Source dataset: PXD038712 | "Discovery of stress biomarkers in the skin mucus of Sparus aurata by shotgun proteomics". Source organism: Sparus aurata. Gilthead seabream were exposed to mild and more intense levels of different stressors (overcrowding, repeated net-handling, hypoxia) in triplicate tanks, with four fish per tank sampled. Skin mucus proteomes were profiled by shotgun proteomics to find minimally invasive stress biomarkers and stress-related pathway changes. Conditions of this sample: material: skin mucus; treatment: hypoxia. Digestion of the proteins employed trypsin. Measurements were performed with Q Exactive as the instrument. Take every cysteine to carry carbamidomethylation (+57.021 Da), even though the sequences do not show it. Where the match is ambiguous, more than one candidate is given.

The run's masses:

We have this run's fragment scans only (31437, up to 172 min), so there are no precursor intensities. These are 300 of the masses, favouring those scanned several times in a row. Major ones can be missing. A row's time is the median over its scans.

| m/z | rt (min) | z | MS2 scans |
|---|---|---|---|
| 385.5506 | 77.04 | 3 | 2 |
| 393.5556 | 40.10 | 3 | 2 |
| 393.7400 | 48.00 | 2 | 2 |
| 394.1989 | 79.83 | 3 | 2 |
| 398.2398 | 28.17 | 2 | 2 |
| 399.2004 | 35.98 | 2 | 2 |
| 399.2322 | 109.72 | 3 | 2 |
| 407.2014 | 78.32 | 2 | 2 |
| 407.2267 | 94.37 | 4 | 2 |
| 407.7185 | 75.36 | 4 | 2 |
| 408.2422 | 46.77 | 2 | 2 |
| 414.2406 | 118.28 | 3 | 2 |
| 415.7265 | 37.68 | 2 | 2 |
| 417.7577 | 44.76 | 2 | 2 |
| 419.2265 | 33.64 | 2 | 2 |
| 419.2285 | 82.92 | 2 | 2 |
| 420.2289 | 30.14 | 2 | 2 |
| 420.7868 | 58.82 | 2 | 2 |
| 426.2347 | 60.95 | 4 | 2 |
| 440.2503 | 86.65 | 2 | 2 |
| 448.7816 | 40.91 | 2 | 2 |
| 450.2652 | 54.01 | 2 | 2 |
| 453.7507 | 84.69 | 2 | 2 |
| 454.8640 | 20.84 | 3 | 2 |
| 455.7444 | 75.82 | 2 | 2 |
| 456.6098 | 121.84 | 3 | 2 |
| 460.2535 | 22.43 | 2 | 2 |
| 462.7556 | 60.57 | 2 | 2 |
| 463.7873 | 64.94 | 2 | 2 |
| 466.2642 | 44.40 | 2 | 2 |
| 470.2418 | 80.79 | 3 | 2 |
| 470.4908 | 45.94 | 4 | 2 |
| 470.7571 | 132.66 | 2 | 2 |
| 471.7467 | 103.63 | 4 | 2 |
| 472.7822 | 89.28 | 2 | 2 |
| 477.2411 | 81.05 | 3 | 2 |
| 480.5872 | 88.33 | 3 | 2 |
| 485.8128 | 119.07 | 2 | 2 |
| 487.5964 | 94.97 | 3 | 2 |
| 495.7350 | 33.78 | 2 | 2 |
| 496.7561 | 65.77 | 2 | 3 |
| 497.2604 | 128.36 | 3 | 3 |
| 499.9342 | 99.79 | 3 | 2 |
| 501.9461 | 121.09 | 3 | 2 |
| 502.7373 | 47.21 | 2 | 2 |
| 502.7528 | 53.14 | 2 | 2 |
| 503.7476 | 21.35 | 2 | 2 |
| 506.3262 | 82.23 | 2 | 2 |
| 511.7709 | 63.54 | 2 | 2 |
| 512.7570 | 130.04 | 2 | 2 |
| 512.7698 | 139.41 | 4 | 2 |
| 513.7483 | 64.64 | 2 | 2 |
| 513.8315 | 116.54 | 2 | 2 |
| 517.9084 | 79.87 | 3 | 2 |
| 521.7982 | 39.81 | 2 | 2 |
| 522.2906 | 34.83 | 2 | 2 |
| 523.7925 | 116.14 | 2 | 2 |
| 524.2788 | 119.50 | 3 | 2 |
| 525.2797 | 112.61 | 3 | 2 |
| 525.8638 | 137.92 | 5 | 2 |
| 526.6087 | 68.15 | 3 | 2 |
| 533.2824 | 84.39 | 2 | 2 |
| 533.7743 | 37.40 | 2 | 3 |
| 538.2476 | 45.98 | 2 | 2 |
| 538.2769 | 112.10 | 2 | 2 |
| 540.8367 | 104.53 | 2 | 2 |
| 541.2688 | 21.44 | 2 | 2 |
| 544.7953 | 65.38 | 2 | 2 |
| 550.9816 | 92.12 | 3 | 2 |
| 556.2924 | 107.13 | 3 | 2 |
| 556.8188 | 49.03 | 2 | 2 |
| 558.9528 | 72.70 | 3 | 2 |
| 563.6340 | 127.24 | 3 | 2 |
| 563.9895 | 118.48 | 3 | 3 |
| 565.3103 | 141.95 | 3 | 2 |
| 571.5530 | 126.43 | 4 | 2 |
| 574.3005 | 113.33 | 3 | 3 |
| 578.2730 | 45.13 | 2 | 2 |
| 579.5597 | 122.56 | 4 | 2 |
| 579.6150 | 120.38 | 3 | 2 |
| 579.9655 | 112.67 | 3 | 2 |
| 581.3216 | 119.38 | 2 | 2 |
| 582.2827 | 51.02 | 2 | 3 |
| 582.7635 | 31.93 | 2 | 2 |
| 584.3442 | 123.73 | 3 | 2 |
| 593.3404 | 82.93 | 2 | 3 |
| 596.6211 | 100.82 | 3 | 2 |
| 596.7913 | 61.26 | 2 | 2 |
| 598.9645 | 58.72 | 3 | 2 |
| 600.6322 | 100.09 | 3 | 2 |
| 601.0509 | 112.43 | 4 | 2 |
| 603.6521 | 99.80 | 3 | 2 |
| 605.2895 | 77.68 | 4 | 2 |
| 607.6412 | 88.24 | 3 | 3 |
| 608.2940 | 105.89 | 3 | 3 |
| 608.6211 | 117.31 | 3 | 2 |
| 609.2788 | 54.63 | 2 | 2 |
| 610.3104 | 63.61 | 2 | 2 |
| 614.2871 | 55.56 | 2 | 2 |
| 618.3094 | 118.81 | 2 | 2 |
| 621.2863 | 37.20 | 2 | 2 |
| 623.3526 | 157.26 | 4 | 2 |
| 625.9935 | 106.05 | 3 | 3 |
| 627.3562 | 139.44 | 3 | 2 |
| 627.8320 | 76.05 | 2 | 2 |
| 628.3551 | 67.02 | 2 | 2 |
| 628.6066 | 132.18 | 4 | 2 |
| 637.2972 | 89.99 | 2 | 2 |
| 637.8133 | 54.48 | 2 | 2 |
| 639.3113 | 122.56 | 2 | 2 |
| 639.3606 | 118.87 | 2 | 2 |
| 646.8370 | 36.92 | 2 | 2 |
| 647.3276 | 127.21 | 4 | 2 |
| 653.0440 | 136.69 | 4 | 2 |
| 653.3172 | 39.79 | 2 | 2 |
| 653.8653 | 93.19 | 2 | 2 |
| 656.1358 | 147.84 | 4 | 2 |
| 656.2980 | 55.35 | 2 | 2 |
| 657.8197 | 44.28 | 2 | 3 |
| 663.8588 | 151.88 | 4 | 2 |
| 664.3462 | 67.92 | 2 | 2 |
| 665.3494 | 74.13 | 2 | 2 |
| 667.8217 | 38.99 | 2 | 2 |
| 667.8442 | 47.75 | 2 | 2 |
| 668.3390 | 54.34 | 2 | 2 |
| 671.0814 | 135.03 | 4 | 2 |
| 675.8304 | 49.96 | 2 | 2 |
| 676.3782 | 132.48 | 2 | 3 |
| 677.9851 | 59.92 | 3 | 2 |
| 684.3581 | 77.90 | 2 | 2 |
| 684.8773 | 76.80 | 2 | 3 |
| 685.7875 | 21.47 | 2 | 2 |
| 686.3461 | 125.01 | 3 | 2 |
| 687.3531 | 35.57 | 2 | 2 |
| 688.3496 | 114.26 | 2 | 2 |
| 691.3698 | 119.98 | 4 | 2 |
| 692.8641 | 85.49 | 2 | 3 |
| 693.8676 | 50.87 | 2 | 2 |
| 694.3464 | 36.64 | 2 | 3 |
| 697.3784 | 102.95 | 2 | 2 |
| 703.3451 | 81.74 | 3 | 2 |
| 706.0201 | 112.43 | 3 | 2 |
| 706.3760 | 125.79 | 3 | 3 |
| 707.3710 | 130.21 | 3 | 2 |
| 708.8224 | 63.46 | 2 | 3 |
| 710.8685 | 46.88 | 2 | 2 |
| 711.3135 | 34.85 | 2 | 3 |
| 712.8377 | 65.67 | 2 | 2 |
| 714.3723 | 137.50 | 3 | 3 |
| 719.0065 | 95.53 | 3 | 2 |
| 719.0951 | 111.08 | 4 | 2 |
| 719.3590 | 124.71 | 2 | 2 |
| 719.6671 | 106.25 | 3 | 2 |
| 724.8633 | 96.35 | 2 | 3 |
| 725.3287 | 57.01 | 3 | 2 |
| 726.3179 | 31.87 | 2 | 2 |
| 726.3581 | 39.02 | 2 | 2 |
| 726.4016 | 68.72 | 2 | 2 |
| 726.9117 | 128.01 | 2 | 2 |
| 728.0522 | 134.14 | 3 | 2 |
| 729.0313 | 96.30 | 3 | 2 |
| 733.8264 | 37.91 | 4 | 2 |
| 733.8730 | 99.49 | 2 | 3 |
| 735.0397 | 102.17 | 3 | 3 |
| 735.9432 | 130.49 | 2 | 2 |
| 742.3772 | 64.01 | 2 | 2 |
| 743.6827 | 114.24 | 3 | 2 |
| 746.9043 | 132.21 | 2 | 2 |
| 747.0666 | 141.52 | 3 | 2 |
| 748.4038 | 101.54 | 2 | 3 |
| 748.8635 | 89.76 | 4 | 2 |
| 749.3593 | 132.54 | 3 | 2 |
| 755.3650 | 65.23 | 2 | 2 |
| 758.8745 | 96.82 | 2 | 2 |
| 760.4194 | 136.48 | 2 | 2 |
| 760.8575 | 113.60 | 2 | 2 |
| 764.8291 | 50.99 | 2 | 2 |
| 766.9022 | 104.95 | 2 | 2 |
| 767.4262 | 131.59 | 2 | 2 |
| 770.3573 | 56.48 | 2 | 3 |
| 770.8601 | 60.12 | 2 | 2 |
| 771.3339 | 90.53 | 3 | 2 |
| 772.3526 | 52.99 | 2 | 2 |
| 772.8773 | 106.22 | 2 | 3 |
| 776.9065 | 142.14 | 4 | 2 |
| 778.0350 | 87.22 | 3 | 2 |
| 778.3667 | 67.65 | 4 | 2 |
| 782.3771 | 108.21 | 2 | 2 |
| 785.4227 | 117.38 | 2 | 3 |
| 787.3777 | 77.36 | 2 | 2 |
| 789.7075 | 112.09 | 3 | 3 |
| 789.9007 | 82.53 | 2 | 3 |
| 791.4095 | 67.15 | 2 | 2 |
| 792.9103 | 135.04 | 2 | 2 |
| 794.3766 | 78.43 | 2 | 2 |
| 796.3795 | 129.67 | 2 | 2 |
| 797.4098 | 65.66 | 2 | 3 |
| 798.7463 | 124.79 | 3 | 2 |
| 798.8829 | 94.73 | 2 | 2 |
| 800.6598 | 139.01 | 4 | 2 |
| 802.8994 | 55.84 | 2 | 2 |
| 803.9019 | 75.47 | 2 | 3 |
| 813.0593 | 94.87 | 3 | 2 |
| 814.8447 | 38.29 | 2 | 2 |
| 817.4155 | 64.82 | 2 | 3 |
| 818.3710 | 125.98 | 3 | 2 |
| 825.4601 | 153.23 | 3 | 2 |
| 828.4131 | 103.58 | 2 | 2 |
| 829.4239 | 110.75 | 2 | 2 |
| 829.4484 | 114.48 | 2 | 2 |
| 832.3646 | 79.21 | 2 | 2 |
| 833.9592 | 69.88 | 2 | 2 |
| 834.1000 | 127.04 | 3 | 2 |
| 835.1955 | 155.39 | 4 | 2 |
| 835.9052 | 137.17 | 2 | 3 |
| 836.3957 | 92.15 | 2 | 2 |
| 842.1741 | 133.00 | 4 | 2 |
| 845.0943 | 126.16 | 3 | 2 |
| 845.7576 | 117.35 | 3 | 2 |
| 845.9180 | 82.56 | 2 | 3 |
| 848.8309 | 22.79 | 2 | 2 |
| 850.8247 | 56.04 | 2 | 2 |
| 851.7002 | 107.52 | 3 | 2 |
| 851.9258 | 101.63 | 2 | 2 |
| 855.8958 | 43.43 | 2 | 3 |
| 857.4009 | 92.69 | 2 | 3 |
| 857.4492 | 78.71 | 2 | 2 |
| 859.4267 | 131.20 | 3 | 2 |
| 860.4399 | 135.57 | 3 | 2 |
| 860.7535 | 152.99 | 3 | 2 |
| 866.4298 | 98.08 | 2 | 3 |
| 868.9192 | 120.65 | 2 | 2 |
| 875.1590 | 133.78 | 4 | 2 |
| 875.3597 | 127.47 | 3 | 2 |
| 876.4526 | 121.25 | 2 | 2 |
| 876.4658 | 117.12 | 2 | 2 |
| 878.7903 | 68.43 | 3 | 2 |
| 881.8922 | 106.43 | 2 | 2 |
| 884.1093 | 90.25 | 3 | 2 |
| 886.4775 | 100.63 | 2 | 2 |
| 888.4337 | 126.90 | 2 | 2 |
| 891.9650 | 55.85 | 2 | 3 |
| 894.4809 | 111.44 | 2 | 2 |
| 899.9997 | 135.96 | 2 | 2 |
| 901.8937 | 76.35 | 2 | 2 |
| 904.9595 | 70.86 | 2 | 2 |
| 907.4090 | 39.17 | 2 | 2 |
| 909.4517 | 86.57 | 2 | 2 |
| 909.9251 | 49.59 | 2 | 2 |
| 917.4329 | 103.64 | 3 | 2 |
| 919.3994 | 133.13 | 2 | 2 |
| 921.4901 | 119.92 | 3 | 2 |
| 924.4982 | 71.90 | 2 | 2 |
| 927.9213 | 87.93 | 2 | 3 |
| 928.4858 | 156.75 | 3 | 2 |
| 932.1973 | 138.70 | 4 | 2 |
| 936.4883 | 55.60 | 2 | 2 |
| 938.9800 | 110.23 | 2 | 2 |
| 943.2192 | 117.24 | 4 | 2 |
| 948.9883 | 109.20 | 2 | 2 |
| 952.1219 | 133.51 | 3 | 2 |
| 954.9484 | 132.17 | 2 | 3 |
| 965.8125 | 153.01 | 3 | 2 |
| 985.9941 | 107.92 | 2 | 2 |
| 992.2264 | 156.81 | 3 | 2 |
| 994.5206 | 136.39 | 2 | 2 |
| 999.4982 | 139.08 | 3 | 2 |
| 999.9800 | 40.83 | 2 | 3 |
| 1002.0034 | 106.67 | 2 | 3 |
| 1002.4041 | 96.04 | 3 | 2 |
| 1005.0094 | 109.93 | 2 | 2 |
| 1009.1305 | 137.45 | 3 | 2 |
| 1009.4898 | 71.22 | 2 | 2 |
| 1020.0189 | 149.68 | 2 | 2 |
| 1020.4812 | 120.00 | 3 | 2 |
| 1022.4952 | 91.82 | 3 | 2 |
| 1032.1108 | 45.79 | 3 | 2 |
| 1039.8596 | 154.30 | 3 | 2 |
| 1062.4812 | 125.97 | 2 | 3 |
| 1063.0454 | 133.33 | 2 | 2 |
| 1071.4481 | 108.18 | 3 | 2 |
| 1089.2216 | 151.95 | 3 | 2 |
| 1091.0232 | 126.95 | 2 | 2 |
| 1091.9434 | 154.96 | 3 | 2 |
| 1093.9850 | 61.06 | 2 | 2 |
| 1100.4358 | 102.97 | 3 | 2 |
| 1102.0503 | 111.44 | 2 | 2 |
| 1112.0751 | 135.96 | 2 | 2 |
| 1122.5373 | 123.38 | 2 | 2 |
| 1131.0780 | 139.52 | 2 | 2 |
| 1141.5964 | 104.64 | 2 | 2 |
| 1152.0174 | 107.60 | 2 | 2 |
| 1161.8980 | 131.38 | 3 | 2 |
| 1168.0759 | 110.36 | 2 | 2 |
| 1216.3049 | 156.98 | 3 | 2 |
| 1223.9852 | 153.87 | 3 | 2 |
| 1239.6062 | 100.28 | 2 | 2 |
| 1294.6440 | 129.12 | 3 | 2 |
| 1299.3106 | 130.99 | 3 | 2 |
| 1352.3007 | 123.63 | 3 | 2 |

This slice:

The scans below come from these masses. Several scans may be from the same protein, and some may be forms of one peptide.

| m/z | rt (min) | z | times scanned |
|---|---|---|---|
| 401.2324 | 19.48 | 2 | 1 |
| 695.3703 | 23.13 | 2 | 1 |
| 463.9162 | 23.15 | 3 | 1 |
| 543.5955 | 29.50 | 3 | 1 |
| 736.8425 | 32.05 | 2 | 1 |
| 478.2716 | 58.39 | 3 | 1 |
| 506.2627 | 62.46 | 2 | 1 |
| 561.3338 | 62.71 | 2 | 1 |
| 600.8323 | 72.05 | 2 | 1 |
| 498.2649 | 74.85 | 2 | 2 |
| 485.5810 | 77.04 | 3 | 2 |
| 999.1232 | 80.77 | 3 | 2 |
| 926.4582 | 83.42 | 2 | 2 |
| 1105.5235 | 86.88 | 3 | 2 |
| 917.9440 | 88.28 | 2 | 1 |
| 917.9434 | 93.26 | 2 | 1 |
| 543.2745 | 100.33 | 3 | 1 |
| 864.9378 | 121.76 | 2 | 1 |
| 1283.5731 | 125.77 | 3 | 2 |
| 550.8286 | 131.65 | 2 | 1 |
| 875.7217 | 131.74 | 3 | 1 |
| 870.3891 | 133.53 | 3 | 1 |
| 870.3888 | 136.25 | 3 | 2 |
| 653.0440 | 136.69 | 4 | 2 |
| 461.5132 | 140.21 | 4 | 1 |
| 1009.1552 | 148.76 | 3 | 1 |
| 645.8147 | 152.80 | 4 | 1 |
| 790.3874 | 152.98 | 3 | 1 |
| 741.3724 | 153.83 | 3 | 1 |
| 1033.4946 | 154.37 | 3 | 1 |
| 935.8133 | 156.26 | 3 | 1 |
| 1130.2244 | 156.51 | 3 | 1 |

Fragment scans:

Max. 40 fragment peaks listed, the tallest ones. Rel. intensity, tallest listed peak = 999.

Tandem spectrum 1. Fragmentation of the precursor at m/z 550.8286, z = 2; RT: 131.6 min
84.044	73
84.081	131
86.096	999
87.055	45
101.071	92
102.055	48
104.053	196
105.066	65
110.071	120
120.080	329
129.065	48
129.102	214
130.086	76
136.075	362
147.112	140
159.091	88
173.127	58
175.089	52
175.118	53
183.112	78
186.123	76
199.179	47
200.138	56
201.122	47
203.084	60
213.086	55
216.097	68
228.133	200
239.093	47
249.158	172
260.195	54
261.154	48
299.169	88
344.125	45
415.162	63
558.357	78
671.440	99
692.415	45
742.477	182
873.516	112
Peak identities: immonium L/I 86.10, y1-H2O 129.10, b3 228.13, immonium M 104.05, y7 742.48, y1 147.11, immonium K-NH3 84.08, y8 873.52, y6 671.44, a2 101.07, LAN internal 299.17, y5 558.36, y1-NH3 130.09, MA internal 203.08, a3 200.14, y2 260.20, MA-CO internal 175.09, b2 129.07, immonium N 87.06
ID: AGVMALANILK [confident]

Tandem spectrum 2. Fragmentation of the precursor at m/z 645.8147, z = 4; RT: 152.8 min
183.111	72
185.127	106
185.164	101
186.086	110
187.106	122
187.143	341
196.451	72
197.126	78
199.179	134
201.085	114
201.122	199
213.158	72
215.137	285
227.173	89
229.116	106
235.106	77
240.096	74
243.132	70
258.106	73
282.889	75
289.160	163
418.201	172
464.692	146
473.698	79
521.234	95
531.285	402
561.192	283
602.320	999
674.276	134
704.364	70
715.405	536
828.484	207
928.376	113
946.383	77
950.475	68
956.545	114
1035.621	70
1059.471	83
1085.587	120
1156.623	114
Peak identities: y5 602.32, y6 715.41, y4 531.29, LE-CO internal 215.14, b5 561.19, y7 828.48, SL internal 201.12, y3 418.20, y2 289.16, LI-CO internal 199.18, b6 674.28, y9 1085.59, y10 1156.62, y8 956.55, AE internal 201.09, b9-H2O 928.38, GQ internal 186.09, IA internal 185.13, DL internal 229.12, LI internal 227.17, b10 1059.47, YA internal 235.11, b9 946.38, EQ-H2O internal 240.10, EQ internal 258.11, SL-H2O internal 183.11, LE internal 243.13
ID: PNM(+15.99)SDLGQSLYAMAEQLIALENR [confident]

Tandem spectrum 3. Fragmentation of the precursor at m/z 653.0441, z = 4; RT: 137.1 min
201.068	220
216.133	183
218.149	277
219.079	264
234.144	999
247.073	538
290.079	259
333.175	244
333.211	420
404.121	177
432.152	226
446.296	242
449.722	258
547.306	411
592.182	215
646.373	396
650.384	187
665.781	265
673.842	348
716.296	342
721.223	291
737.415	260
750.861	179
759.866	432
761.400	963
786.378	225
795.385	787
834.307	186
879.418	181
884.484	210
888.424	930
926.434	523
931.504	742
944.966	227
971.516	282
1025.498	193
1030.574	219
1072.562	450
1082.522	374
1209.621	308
Peak identities: y2 234.14, y16++ 888.42, y15++ 795.39, b2 247.07, y10 1072.56, y14++ 759.87, y3 333.21, y12++ 673.84, y11 1209.62, b6 721.22, y9 971.52, a2 219.08, y7 737.42, CE internal 290.08, y4 446.30, y17++ 944.97, b4 432.15, y15-H2O++ 786.38, b5 592.18, y8 884.48, y6 650.38, b7 834.31, y2-H2O 216.13, y16-H2O++ 879.42, y14-H2O++ 750.86, NCE internal 404.12
ID: MDANCEIWAGDHHTSFSGFLVSK [confident]

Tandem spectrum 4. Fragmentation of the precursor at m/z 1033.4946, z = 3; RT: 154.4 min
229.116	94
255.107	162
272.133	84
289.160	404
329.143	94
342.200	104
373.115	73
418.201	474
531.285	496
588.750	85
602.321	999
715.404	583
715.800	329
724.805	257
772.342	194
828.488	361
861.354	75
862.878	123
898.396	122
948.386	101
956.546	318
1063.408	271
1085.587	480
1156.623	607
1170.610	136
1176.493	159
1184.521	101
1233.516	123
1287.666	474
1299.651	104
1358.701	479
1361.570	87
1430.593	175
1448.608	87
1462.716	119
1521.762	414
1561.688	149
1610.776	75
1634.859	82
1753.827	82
Relative to scan 2, this peptide measures about 518.23 Da heavier. The peaks in common include scan 2's y3, y4, y5, y6, y7, y8, y9 and y10.
Peak identities: y5 602.32, y10 1156.62, y6 715.40, y4 531.29, y9 1085.59, y12 1358.70, y3 418.20, y11 1287.67, y13 1521.76, y2 289.16, y7 828.49, y8 956.55, DL internal 229.12, AEQ internal 329.14, y2-NH3 272.13, y14 1634.86
ID: MSTSKPNMSDLGQSLYAMAEQLIALENR [fairly confident]

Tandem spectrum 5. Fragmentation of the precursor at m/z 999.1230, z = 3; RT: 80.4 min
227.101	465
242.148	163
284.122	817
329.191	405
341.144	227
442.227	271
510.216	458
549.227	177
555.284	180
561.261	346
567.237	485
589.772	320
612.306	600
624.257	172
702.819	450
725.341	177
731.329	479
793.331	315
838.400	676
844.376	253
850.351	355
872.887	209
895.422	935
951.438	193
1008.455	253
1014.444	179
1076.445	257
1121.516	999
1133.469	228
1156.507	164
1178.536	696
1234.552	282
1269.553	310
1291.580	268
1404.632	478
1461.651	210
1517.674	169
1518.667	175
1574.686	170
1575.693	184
Peak identities: none made
ID: unidentified

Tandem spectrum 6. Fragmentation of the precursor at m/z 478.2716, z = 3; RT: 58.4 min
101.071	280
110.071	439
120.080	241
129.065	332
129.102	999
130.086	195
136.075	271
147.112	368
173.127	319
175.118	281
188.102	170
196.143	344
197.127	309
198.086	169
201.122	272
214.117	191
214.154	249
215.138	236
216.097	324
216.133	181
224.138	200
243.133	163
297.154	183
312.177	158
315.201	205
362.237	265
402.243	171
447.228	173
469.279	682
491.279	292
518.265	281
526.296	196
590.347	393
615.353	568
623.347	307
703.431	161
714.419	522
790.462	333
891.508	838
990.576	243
Peak identities: y1-H2O 129.10, y8 891.51, y5 590.35, y1 147.11, y7 790.46, b2 129.07, y4 491.28, a2 101.07, y3 362.24, y9 990.58, y1-NH3 130.09, y6 703.43
ID: AGVNTVTSLVESKK [confident]

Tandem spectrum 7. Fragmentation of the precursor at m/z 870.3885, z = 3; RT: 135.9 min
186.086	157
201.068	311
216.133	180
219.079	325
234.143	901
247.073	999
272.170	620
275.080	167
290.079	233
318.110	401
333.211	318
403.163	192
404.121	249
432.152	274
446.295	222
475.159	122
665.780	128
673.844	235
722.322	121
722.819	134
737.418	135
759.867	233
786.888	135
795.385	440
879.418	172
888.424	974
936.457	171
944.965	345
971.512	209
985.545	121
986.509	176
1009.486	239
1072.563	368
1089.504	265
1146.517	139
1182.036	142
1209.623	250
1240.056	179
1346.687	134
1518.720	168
Same neutral mass as scan 3, at another charge. The peaks in common include scan 3's y9, y10, y11, y12++, y14++, y15++, y16++ and y17++.
Peak identities: b2 247.07, y16++ 888.42, y2 234.14, y15++ 795.39, b3 318.11, y10 1072.56, y17++ 944.97, a2 219.08, y3 333.21, b4 432.15, y19++ 1089.50, y11 1209.62, NCE internal 404.12, y18++ 1009.49, y12++ 673.84, CE internal 290.08, y14++ 759.87, y4 446.30, y9 971.51, CEI internal 403.16, y2-H2O 216.13, y16-H2O++ 879.42, y17-NH3++ 936.46, y14 1518.72, NC internal 275.08, AN internal 186.09, y21++ 1182.04, y20++ 1146.52, y7 737.42, y12 1346.69, ANCE internal 475.16
ID: MDANCEIWAGDHHTSFSGFLVSK [confident]

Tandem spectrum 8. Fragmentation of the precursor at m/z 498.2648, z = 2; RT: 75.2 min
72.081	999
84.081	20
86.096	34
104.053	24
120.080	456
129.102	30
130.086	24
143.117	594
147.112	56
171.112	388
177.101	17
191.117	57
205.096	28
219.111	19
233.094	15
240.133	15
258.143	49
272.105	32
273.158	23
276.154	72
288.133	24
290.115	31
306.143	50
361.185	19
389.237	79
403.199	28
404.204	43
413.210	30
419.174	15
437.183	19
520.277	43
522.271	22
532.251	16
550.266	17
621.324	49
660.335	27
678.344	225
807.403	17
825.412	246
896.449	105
Peak identities: immonium V 72.08, a2 143.12, immonium F 120.08, b2 171.11, y7 825.41, y6 678.34, y8 896.45, y3 389.24, y2 276.15, AF-CO internal 191.12, y1 147.11, FGT internal 306.14, y5 621.32, y2-H2O 258.14, y4 520.28, y7-H2O++ 404.20, immonium L/I 86.10, GTM-H2O internal 272.11, GTM internal 290.12, y7++ 413.21, y1-H2O 129.10, FG internal 205.10, GTML internal 403.20, y6-H2O 660.34, immonium M 104.05, FGT-H2O internal 288.13, y1-NH3 130.09, immonium K-NH3 84.08, FGTM internal 437.18, AF internal 219.11, y7-H2O 807.40, FG-CO internal 177.10, TM internal 233.09
ID: VAFGTMLEK [confident]

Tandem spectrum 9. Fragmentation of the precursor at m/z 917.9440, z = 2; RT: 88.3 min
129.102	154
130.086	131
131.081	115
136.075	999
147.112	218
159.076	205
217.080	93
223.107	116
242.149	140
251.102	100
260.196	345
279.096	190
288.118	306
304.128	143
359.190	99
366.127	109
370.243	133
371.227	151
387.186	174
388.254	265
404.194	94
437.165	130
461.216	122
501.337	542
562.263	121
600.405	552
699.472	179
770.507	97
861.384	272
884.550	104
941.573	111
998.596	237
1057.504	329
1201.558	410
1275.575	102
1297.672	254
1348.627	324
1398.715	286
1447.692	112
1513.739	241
Peak identities: immonium Y 136.08, y5 600.41, y4 501.34, y2 260.20, y14 1398.72, y3 388.25, y13 1297.67, y15 1513.74, y10 998.60, y1 147.11, b2 159.08, YD internal 279.10, y6 699.47, y1-H2O 129.10, y3-NH3 371.23, b3-H2O 304.13, LQ internal 242.15, y3-H2O 370.24, y1-NH3 130.09, b4 437.17, SY-CO internal 223.11, a2 131.08, y9 941.57, SYD internal 366.13, y8 884.55, SY internal 251.10, y7 770.51, DT internal 217.08
ID: ASYDTN(-17.03)DSGGNAVVLQLK [leaning]

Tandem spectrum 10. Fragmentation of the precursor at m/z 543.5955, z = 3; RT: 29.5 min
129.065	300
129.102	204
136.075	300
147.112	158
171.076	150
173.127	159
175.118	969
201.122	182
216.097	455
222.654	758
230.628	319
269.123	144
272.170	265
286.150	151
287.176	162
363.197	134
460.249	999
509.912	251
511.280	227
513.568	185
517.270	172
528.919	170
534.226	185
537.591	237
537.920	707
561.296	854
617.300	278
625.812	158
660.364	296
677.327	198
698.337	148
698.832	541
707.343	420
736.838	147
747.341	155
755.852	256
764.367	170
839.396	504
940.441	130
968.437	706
Peak identities: y1 175.12, y3++ 222.65, precursor-NH3+++ 537.92, y10-NH3++ 698.83, b2 216.10, y10++ 707.34, immonium Y 136.08, y9-NH3++ 617.30, y11-NH3++ 755.85, y11+++ 509.91, precursor-H2O+++ 537.59, y7++ 511.28, y11++ 764.37, y4++ 287.18, y9++ 625.81, y10-H2O++ 698.34
ID: TNYNDRYEEIRR [confident]

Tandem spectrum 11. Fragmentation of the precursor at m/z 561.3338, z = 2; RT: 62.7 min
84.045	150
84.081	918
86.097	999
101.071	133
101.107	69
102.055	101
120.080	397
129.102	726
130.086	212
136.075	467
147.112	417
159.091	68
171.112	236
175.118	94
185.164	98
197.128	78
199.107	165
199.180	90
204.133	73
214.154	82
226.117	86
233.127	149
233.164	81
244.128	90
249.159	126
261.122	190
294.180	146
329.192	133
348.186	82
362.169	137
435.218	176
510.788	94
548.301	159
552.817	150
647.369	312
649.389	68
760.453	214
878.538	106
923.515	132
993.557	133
Peak identities: immonium L/I 86.10, immonium K-NH3 84.08, y1-H2O 129.10, y1 147.11, immonium F 120.08, y6-NH3 760.45, y1-NH3 130.09, precursor-NH3++ 552.82, immonium E-H2O 84.05, y2 294.18, y8 993.56, y7 878.54, immonium E 102.06, b2 244.13, b2-H2O 226.12, a1 101.11, y5 649.39
ID: KDTKLELFK [confident]
Probable second peptide in the scan: TPYIVLSGSGK (2+), giving b2 199.11, y2 204.13, y4 348.19, b3 362.17, y5 435.22, y6 548.30, y7 647.37, y9 923.52

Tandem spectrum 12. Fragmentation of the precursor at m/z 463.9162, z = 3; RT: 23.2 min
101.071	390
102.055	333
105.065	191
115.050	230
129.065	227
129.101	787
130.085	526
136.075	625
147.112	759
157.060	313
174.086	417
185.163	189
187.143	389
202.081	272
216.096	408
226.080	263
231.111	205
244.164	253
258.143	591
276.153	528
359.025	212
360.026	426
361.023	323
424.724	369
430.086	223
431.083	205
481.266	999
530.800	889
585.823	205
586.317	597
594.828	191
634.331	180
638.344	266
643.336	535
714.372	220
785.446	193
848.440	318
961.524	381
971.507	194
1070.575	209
Peak identities: y8++ 481.27, y9++ 530.80, y1-H2O 129.10, y1 147.11, y10-NH3++ 586.32, y2-H2O 258.14, y2 276.15, y1-NH3 130.09, a2 174.09, SQ internal 216.10, immonium Q 101.07, y8 961.52, y7++ 424.72, immonium E 102.06, y7 848.44, b2 202.08, y11++ 638.34, y10-H2O++ 585.82, y10++ 594.83
ID: NSQVIVRTSEEK [confident]

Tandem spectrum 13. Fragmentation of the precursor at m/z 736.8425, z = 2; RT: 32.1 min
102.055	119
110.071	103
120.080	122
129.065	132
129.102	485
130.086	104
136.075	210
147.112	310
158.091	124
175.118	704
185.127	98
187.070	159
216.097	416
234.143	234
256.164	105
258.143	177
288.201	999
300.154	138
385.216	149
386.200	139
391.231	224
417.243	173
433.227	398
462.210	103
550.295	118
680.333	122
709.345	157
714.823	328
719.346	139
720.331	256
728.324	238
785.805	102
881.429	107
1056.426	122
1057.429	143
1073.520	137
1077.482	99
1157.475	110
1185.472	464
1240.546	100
Against scan 10, the neutral mass is about 156.09 Da lighter. The peaks in common include that scan's b2 and y1. Shifted by that mass, divided by the ion's charge: scan 10's y7++ to 433.23 (y6++ here).
Peak identities: y2 288.20, y1 175.12, b9 1185.47, b2 216.10, y6++ 433.23, precursor-NH3++ 728.32, immonium Y 136.08, y3 417.24, y5 709.35, b8 isotope 1057.43, y1-NH3 158.09, b8 1056.43, immonium E 102.06, a9 1157.48, y9-NH3 1240.55, y8-NH3 1077.48
ID: TNYNDRYEEIR [confident]

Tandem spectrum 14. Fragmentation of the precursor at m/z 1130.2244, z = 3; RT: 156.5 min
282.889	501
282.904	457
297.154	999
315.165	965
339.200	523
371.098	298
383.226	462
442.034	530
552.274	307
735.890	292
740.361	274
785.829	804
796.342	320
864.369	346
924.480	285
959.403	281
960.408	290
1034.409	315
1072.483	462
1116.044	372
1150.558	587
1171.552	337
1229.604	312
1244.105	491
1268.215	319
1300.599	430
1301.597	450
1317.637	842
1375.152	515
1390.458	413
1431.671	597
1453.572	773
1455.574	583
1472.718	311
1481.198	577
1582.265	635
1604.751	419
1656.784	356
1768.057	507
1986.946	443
Peak identities: b3-H2O 297.15, b3 315.17, y24++ 1431.67, y20++ 1150.56, y25++ 1481.20, y8 1072.48, y10 isotope 1301.60, y17 1986.95, y10 1300.60, y13 1656.78, y9 1171.55, y6 796.34, y4 552.27, y7 isotope 960.41, y7 959.40
ID: LNSIVNDFWAEISGSVDKIEVLYEDETFR [fairly confident]

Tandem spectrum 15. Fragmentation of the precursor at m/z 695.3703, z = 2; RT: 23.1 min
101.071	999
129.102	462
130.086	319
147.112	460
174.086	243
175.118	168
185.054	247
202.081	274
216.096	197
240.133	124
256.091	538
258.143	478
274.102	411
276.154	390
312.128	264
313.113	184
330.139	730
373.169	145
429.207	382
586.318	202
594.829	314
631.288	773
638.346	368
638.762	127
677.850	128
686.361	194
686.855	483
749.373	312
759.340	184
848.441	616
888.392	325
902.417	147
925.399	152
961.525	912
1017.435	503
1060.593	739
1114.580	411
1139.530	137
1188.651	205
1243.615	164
The same neutral mass as scan 12, at another charge and at about the same time. Shared peaks include that scan's b2, y1, y2, y7, y8, y10++ and y11++.
Peak identities: immonium Q 101.07, y8 961.53, y9 1060.59, b3 330.14, y7 848.44, precursor-NH3++ 686.86, y2-H2O 258.14, y1-H2O 129.10, y1 147.11, b10 1114.58, y2 276.15, b4 429.21, y11++ 638.35, y1-NH3 130.09, y10++ 594.83, y6 749.37, b2 202.08, b3-H2O 312.13, b2-NH3 185.05, a2 174.09, y10 1188.65, y10-NH3++ 586.32, SQ internal 216.10, precursor-H2O++ 686.36, b3-NH3 313.11, b11 1243.62
ID: NSQVIVRTSEEK [confident]

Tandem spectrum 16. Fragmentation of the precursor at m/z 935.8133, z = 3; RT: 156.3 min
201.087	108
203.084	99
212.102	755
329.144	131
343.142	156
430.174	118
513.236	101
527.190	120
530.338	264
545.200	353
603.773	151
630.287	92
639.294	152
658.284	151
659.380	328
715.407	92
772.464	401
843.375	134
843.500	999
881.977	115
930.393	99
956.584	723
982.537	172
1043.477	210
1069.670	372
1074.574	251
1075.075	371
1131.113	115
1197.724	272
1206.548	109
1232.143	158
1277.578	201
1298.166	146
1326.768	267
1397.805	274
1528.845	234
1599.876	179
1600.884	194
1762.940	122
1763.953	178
Peak identities: y7 843.50, b2 212.10, y8 956.58, y6 772.46, y9 1069.67, y19++ isotope 1075.08, b5 545.20, y5 659.38, y12 1397.81, y10 1197.72, y11 1326.77, y4 530.34, y19++ 1074.57, y13 1528.85, b10 1043.48, b12 1277.58, y14 isotope 1600.88, y14 1599.88, y15 isotope 1763.95, y22++ 1232.14, b3 343.14, b6 658.28, AEQ internal 329.14, y15 1762.94, b5-H2O 527.19, b4 430.17, y15++ 881.98, y20++ 1131.11, b11 1206.55, AE internal 201.09, AM internal 203.08, b9 930.39, a6 630.29
ID: PNMSDLGQSLYAMAEQLIALENRLK [confident]

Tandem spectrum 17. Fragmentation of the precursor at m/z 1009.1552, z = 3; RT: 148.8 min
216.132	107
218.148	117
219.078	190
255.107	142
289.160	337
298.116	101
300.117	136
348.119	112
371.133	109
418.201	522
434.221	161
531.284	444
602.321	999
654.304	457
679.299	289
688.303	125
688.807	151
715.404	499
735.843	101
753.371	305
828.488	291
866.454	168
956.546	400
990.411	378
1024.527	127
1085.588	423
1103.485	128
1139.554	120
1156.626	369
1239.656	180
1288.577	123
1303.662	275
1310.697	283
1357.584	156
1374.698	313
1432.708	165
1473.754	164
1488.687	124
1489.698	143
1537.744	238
Against scan 2, this peptide measures about 445.21 Da heavier. The peaks in common include scan 2's y3, y4, y5, y6, y7, y8, y9 and y10.
Peak identities: y5 602.32, y3 418.20, y6 715.40, y4 531.28, y9 1085.59, y8 956.55, b9 990.41, y10 1156.63, y2 289.16, y12 1374.70, y7 828.49, b13-H2O++ 679.30, y12-CH4SO 1310.70, y11 1303.66, y13 1537.74, MS internal 219.08, y11-CH4SO 1239.66, y13-CH4SO 1473.75, b13-H2O 1357.58, b13++ isotope 688.81, b14 isotope 1489.70, b3-H2O 300.12, b10 1103.49, b13++ 688.30, b14 1488.69, b12 1288.58, M(+15.99)AE internal 348.12, SK internal 216.13, b14-H2O++ 735.84
ID: (+42.01)-STSKPNMSDLGQSLYAM(+15.99)AEQLIALENR [confident]

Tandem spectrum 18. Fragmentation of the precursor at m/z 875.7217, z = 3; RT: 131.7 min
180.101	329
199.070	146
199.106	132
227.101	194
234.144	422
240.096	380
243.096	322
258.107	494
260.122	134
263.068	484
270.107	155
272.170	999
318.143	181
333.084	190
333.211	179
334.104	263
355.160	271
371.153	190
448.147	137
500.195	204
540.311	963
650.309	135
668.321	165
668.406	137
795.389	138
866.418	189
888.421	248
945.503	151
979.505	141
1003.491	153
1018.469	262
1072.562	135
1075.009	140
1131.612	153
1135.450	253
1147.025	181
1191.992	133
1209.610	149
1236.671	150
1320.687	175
Compared with scan 3, the neutral mass is about 16.00 Da heavier. Recurring here: that scan's y2, y3, y10, y11, y15++ and y16++. Moved by the same mass: that scan's b2 to 263.07, b4 to 448.15.
Peak identities: b2 263.07, y2 234.14, b3 334.10, y16++ 888.42, y3 333.21, b3-CH4SO 270.11, y11 1209.61, b2-CH4SO 199.07, y15++ 795.39, b4 448.15, y10 1072.56
ID: M(+15.99)DANCEIWAGDHHTSFSGFLVSK [fairly confident]

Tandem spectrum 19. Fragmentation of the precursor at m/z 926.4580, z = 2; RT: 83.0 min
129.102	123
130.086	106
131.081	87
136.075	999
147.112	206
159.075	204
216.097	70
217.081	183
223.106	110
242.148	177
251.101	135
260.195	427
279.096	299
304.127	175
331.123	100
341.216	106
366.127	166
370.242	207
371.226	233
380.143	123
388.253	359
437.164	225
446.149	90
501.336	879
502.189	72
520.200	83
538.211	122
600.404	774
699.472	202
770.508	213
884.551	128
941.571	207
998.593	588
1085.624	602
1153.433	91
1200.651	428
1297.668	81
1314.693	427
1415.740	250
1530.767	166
Peak identities: immonium Y 136.08, y4 501.34, y5 600.40, y11 1085.62, y10 998.59, y12 1200.65, y13 1314.69, y2 260.20, y3 388.25, YD internal 279.10, y14 1415.74, y3-NH3 371.23, b4 437.16, y7 770.51, y9 941.57, y3-H2O 370.24, y1 147.11, b2 159.08, y6 699.47, DT internal 217.08, LQ internal 242.15, b3-H2O 304.13, y15 1530.77, SYD internal 366.13, SY internal 251.10, y8 884.55, y1-H2O 129.10, YDT internal 380.14, b5 538.21, SY-CO internal 223.11, VLQ internal 341.22, y1-NH3 130.09, DTN internal 331.12, b12 1153.43, DTND internal 446.15, a2 131.08, b5-H2O 520.20, y13-NH3 1297.67, TN internal 216.10
ID: ASYDTNDSGGNAVVLQLK [confident]

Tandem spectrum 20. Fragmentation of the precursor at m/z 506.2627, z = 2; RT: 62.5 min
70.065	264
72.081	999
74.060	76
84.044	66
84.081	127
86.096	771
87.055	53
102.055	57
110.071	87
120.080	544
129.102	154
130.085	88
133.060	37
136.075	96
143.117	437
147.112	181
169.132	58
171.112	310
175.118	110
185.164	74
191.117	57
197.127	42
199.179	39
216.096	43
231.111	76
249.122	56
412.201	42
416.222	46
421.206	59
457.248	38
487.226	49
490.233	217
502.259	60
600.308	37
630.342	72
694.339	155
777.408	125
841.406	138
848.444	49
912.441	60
Compared with scan 8, the neutral mass is about 16.00 Da heavier. Shared peaks include that scan's b2 and y1. Shifted by that mass, divided by the ion's charge: that scan's y6 to 694.34, y7 to 841.41, y7++ to 421.21, y8 to 912.44.
Peak identities: immonium V 72.08, immonium L/I 86.10, immonium F 120.08, a2 143.12, b2 171.11, y1 147.11, y6 694.34, y1-H2O 129.10, y7 841.41, immonium K-NH3 84.08, y7-CH4SO 777.41, y1-NH3 130.09, immonium T 74.06, y6-CH4SO 630.34, immonium E-H2O 84.04, y8 912.44, y7++ 421.21, immonium E 102.06, y8-CH4SO 848.44, y7-H2O++ 412.20
ID: VAFGTM(+15.99)LEK [confident]

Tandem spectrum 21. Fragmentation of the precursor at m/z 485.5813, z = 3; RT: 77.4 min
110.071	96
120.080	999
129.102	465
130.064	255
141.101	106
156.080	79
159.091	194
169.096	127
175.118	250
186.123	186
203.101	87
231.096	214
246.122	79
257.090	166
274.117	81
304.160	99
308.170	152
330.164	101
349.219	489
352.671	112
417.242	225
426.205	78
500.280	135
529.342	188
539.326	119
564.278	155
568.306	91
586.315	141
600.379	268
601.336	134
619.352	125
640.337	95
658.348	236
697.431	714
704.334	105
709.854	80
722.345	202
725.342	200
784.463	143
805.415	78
Peak identities: immonium F 120.08, y1 175.12, y6-CH4SO 658.35, y3 417.24, y6 722.35, b2 186.12, y4 564.28, b6 586.32, y4-CH4SO 500.28, b2-NH3 169.10, y6-H2O++ 352.67, y6-H2O 704.33, TEV internal 330.16, y2 304.16, b6-H2O 568.31, y7-CH4SO 805.42, y7-H2O++ 426.21
ID: GKTEVAFGTM(+15.99)LER [confident]

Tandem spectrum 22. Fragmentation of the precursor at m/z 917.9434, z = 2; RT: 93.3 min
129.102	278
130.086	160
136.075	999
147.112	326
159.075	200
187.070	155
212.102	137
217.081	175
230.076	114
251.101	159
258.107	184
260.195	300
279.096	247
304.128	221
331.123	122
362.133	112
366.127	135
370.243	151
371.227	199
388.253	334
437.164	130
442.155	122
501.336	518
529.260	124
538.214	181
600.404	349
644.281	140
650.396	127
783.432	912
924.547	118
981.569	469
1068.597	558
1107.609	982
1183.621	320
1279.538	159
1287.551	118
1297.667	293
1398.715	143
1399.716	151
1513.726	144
Relative to scan 19, the neutral mass is about 17.03 Da lighter. Shared peaks include scan 19's b2, b4, b5, y1, y2, y3, y4 and y5. Shifted by that mass: scan 19's y9 to 924.55, y10 to 981.57, y11 to 1068.60, y12 to 1183.62, y13 to 1297.67.
Peak identities: immonium Y 136.08, y11 1068.60, y4 501.34, y10 981.57, y5 600.40, y3 388.25, y1 147.11, y12 1183.62, y2 260.20, y13 1297.67, y1-H2O 129.10, YD internal 279.10, b3-H2O 304.13, b2 159.08, y3-NH3 371.23, b5 538.21, DT internal 217.08, y1-NH3 130.09, SY internal 251.10, y3-H2O 370.24, y14 isotope 1399.72, y14 1398.72, SYD internal 366.13, b4 437.16, DTN internal 331.12, y9 924.55, ND internal 230.08
ID: ASYDTNDSGGN(-17.03)AVVLQLK [leaning]

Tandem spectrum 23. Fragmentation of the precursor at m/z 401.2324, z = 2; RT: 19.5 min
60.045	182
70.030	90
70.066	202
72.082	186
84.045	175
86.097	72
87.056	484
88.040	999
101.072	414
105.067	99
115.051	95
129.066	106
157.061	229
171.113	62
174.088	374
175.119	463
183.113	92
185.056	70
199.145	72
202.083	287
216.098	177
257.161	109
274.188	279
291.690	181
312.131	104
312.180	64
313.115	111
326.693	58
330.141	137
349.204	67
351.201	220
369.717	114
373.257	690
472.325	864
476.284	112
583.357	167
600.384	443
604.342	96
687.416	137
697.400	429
Peak identities: y4 472.33, y3 373.26, a1 87.06, y1 175.12, y5 600.38, immonium Q 101.07, a2 174.09, b2 202.08, y2 274.19, immonium V 72.08, immonium S 60.05, SQ internal 216.10, immonium Q-NH3 84.05, y5-NH3 583.36, y6 687.42, b3 330.14, b3-NH3 313.12, y2-NH3 257.16, b3-H2O 312.13, VV internal 199.15, b2-NH3 185.06
ID: NSQVVVR [confident]

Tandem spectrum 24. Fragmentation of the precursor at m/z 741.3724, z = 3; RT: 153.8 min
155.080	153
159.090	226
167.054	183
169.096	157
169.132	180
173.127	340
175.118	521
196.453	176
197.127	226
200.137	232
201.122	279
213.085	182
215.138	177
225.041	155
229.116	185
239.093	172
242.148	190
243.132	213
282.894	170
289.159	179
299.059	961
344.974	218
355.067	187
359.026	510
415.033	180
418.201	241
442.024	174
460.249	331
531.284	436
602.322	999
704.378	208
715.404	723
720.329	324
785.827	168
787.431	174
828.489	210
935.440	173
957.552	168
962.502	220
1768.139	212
Compared with scan 4, this peptide measures about 876.37 Da lighter. Recurring here: that scan's y2, y3, y4, y5, y6 and y7.
Peak identities: y5 602.32, y6 715.40, y1 175.12, y4 531.28, y3 418.20, y7 828.49, y2 289.16, b9 935.44
ID: SDLGQSLYAMAEQLIALENR [fairly confident]

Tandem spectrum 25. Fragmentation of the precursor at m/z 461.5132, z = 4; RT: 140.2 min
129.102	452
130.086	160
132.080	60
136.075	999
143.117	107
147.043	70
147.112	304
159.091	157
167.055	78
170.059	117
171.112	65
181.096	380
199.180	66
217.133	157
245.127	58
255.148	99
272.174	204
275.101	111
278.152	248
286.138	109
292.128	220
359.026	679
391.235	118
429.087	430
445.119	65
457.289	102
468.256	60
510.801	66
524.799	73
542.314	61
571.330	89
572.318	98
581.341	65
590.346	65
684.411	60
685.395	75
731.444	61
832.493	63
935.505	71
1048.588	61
Peak identities: immonium Y 136.08, y1-H2O 129.10, y1 147.11, y2 278.15, b2 292.13, y1-NH3 130.09, y3 391.24, b2-NH3 275.10, y11++ 590.35, y11-H2O++ 581.34, y8 832.49, y7 731.44
ID: YQPFKPLHTGGIIIMK [fairly confident]

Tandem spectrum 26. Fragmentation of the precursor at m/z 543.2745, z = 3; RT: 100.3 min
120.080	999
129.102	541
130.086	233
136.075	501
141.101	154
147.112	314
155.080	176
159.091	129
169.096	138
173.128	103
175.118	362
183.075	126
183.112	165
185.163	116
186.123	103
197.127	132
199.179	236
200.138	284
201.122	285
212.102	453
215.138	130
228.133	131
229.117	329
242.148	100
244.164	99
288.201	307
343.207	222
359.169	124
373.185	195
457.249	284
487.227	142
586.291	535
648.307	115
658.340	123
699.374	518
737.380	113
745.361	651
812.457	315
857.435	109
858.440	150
Peak identities: immonium F 120.08, y5 586.29, y6 699.37, y1 175.12, y7 812.46, y4 457.25, y3 343.21, PNFQ internal 487.23, b2-H2O 183.08, PNF internal 359.17
ID: EAEPNFQLLENPAR [fairly confident]

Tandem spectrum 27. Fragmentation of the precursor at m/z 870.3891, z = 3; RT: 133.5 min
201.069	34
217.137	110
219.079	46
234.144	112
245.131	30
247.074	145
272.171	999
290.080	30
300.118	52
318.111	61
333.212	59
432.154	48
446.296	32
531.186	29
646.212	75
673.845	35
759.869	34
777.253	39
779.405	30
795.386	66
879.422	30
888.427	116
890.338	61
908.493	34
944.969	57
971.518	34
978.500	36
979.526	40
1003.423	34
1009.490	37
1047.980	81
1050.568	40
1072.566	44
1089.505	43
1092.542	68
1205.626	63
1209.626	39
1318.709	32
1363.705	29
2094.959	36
Same precursor as scan 7, but 2 min earlier. Recurring here: that scan's y11, y12++, y14++, y15++, y16++, y17++, y18++ and y19++.
Peak identities: b2 247.07, y16++ 888.43, y2 234.14, y15++ 795.39, b3 318.11, y3 333.21, y17++ 944.97, b4 432.15, a2 219.08, y10 1072.57, y19++ 1089.51, y11 1209.63, y18++ 1009.49, y12++ 673.85, y14++ 759.87, y9 971.52, y4 446.30, y16-H2O++ 879.42
ID: MDANCEIWAGDHHTSFSGFLVSK [confident]
Probable second peptide in the scan: IMPSDCADMLLNAQAATGHIIDPR (3+), giving b2 245.13, y2 272.17, b8 890.34, y8 908.49, y9 979.53, y10 1050.57, y13 1363.71

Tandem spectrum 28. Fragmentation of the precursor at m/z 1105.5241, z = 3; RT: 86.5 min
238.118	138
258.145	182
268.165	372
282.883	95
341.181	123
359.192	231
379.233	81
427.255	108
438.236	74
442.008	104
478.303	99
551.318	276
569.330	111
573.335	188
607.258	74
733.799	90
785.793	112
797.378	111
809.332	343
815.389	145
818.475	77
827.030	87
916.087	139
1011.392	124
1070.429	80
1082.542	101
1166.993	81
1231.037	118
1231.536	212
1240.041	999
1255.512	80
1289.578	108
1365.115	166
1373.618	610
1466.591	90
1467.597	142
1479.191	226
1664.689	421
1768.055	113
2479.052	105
Peak identities: y24++ 1240.04, y27++ 1373.62, y15 1664.69, PAV internal 268.17, y7 809.33, b6-H2O 551.32, b4 359.19, y24-NH3++ 1231.54, b3 258.15, y27-NH3++ 1365.12, y13 isotope 1467.60, y9 1011.39, b4-H2O 341.18, y24-H2O++ 1231.04, b6 569.33, y25++ 1289.58, y24 2479.05, PIPAV internal 478.30, y13 1466.59, y13++ 733.80, PIPA internal 379.23, b9-H2O 818.48, y5 607.26, b5-H2O 438.24
ID: TVGTPIPAVPGSTNTGTVPTPDKDSDAMETDDK [fairly confident]

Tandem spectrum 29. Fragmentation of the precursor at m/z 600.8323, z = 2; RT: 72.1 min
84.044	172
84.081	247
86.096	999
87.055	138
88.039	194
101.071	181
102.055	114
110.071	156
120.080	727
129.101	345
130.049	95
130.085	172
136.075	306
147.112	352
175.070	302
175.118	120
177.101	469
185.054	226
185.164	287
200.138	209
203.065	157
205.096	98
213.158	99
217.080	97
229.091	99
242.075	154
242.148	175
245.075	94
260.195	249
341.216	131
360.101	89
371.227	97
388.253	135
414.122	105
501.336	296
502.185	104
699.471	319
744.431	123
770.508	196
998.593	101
Relative to scan 19, this peptide measures about 651.25 Da lighter. Shared peaks include scan 19's y1, y2, y3, y4, y6, y7 and y10. Shifted by that mass: scan 19's b12 to 502.19 (b6 here).
Peak identities: immonium L/I 86.10, y1 147.11, y1-H2O 129.10, y6 699.47, a2 175.07, y4 501.34, VL-CO internal 185.16, y2 260.20, immonium K-NH3 84.08, b2-H2O 185.05, y7 770.51, a1 88.04, immonium Q 101.07, LQ internal 242.15, immonium Q-NH3 84.04, y1-NH3 130.09, b2 203.07, b3-H2O 242.08, immonium N 87.06, y3 388.25, VLQ internal 341.22, b5-NH3 414.12, b6 502.19, y10 998.59, GGN internal 229.09, VL internal 213.16, y3-NH3 371.23
ID: DSGGNAVVLQLK [confident]

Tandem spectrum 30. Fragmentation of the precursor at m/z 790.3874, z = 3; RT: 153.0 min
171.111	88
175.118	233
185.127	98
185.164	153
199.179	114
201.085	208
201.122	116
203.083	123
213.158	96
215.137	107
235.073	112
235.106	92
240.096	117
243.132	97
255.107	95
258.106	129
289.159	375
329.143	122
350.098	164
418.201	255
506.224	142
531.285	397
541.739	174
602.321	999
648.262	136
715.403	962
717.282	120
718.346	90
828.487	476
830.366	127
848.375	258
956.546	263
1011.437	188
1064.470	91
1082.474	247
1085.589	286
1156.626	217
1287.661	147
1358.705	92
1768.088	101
Against scan 2, this peptide measures about 211.09 Da lighter. Shared peaks include scan 2's y3, y4, y5, y6, y7, y8, y9 and y10. Shifted by that mass: scan 2's b5 to 350.10 (b3 here), b10 to 848.38 (b8 here).
Peak identities: y5 602.32, y6 715.40, y7 828.49, y4 531.29, y2 289.16, y9 1085.59, y8 956.55, b8 848.38, y3 418.20, b10 1082.47, y1 175.12, y10 1156.63, AE internal 201.09, b9 1011.44, b3 350.10, y11 1287.66, b6 648.26, EQ internal 258.11, b8-H2O 830.37, AM internal 203.08, AEQ internal 329.14, b7-H2O 717.28, EQ-H2O internal 240.10, SL internal 201.12, b2 235.07, LE-CO internal 215.14, IA internal 185.13, LE internal 243.13, y12 1358.71, YA internal 235.11, b10-H2O 1064.47, LG internal 171.11
ID: M(+15.99)SDLGQSLYAMAEQLIALENR [confident]

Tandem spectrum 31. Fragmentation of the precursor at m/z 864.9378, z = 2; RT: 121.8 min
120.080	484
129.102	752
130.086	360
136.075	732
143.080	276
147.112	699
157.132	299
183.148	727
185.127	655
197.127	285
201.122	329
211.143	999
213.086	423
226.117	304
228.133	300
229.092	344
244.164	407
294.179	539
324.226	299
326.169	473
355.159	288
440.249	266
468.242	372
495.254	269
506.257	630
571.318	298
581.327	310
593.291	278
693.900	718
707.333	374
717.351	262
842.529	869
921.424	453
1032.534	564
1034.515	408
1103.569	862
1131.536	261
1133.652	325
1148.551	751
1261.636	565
Peak identities: y1-H2O 129.10, y10 1148.55, y1 147.11, y4 506.26, y11 1261.64, y2 294.18, immonium F 120.08, DPL internal 326.17, y8 921.42, y9 1034.52, y6 707.33, b5 468.24, y1-NH3 130.09, b6 581.33, PLI internal 324.23, b4 355.16, y5 593.29, b2 143.08, a5 440.25, y10-NH3 1131.54
ID: AADPLINLDVNSPDFK [fairly confident]

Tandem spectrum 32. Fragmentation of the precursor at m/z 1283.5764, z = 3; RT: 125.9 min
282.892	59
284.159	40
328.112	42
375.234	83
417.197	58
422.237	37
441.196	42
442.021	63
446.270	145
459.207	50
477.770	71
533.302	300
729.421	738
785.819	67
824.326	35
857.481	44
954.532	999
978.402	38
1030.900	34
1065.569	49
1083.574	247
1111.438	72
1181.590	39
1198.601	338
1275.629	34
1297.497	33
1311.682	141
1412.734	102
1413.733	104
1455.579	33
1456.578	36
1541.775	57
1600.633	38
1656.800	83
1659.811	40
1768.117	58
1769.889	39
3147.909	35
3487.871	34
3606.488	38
Peak identities: none made
ID: unassigned

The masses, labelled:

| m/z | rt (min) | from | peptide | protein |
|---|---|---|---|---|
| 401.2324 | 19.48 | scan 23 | NSQVVVR | a variant or close relative of Complement C1q-like protein 4 (A0A671VUY3) |
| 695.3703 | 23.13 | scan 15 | NSQVIVRTSEEK | Complement C1q-like protein 4 (A0A671VUY3) |
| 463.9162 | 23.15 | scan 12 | NSQVIVRTSEEK | Complement C1q-like protein 4 (A0A671VUY3) |
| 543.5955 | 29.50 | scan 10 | TNYNDRYEEIRR | RPL7A |
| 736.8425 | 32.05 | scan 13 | TNYNDRYEEIR | RPL7A |
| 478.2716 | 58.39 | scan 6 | AGVNTVTSLVESKK | RPL7A |
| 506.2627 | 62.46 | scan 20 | VAFGTM(+15.99)LEK | Complement C1q-like protein 4 (A0A671VUY3) |
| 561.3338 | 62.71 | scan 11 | KDTKLELFK | a variant or close relative of Complement C1q-like protein 4 (A0A671VUY3) |
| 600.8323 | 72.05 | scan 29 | DSGGNAVVLQLK | a variant or close relative of Complement C1q-like protein 4 (A0A671VUY3) |
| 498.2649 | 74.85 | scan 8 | VAFGTMLEK | Complement C1q-like protein 4 (A0A671VUY3) |
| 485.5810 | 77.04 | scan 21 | GKTEVAFGTM(+15.99)LER | a variant or close relative of Complement C1q-like protein 4 (A0A671VUY3) |
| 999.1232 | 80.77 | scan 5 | no label | - |
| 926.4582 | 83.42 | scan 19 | ASYDTNDSGGNAVVLQLK | a variant or close relative of Complement C1q-like protein 4 (A0A671VUY3) |
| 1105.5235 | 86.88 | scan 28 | TVGTPIPAVPGSTNTGTVPTPDKDSDAMETDDK | PSMD1 |
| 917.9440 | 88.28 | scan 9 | ASYDTN(-17.03)DSGGNAVVLQLK (uncertain) | a variant or close relative of Complement C1q-like protein 4 (A0A671VUY3), if the peptide is right |
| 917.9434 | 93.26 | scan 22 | ASYDTNDSGGN(-17.03)AVVLQLK (uncertain) | a variant or close relative of Complement C1q-like protein 4 (A0A671VUY3), if the peptide is right |
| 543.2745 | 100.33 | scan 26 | EAEPNFQLLENPAR | PSMD1 |
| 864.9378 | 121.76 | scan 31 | AADPLINLDVNSPDFK | RTRAF |
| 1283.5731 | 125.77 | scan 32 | no label | - |
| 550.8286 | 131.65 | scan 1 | AGVMALANILK | RTRAF |
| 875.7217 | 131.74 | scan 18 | M(+15.99)DANCEIWAGDHHTSFSGFLVSK | Complement C1q-like protein 4 (A0A671VUY3) |
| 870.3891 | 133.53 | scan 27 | MDANCEIWAGDHHTSFSGFLVSK | Complement C1q-like protein 4 (A0A671VUY3) |
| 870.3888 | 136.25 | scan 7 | MDANCEIWAGDHHTSFSGFLVSK | Complement C1q-like protein 4 (A0A671VUY3) |
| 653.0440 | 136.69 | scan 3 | MDANCEIWAGDHHTSFSGFLVSK | Complement C1q-like protein 4 (A0A671VUY3) |
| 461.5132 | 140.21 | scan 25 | YQPFKPLHTGGIIIMK | PSMD1 |
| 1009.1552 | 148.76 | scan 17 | (+42.01)-STSKPNMSDLGQSLYAM(+15.99)AEQLIALENR | Complement C1q-like protein 4 (A0A671VUY3) |
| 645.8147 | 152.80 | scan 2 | PNM(+15.99)SDLGQSLYAMAEQLIALENR | Complement C1q-like protein 4 (A0A671VUY3) |
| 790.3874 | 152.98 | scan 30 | M(+15.99)SDLGQSLYAMAEQLIALENR | Complement C1q-like protein 4 (A0A671VUY3) |
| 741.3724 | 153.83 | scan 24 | SDLGQSLYAMAEQLIALENR | Complement C1q-like protein 4 (A0A671VUY3) |
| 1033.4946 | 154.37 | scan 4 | MSTSKPNMSDLGQSLYAMAEQLIALENR | Complement C1q-like protein 4 (A0A671VUY3) |
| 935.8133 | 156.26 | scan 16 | PNMSDLGQSLYAMAEQLIALENRLK | Complement C1q-like protein 4 (A0A671VUY3) |
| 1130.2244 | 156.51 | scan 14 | LNSIVNDFWAEISGSVDKIEVLYEDETFR | PSMD1 |

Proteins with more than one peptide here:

- Scans 1 and 31: 2 peptides of RNA transcription, translation and transport factor protein (RTRAF, A0A671U7G7). These scans cover residues 112-138 of its 240 residues.
- Scans 2, 3, 4, 7, 8, 11, 12, 15, 16, 17, 18, 19, 20, 21, 23, 24, 27, 29 and 30: 14 peptides of Complement C1q-like protein 4 (LOC115589657, A0A671VUY3) or of its close relatives. Scans 9 and 22 may belong here too.
- Scans 6, 10 and 13: 3 peptides of 60S ribosomal protein L7a (RPL7A, A0A671W8S7). These scans cover residues 138-151 and 224-235 of its 266 residues.
- Scans 14, 25, 26 and 28: 4 peptides of 26S proteasome non-ATPase regulatory subunit 1 (PSMD1, A0A671Z486). These scans cover residues 27-55, 271-303, 878-891 and 908-923 of its 961 residues.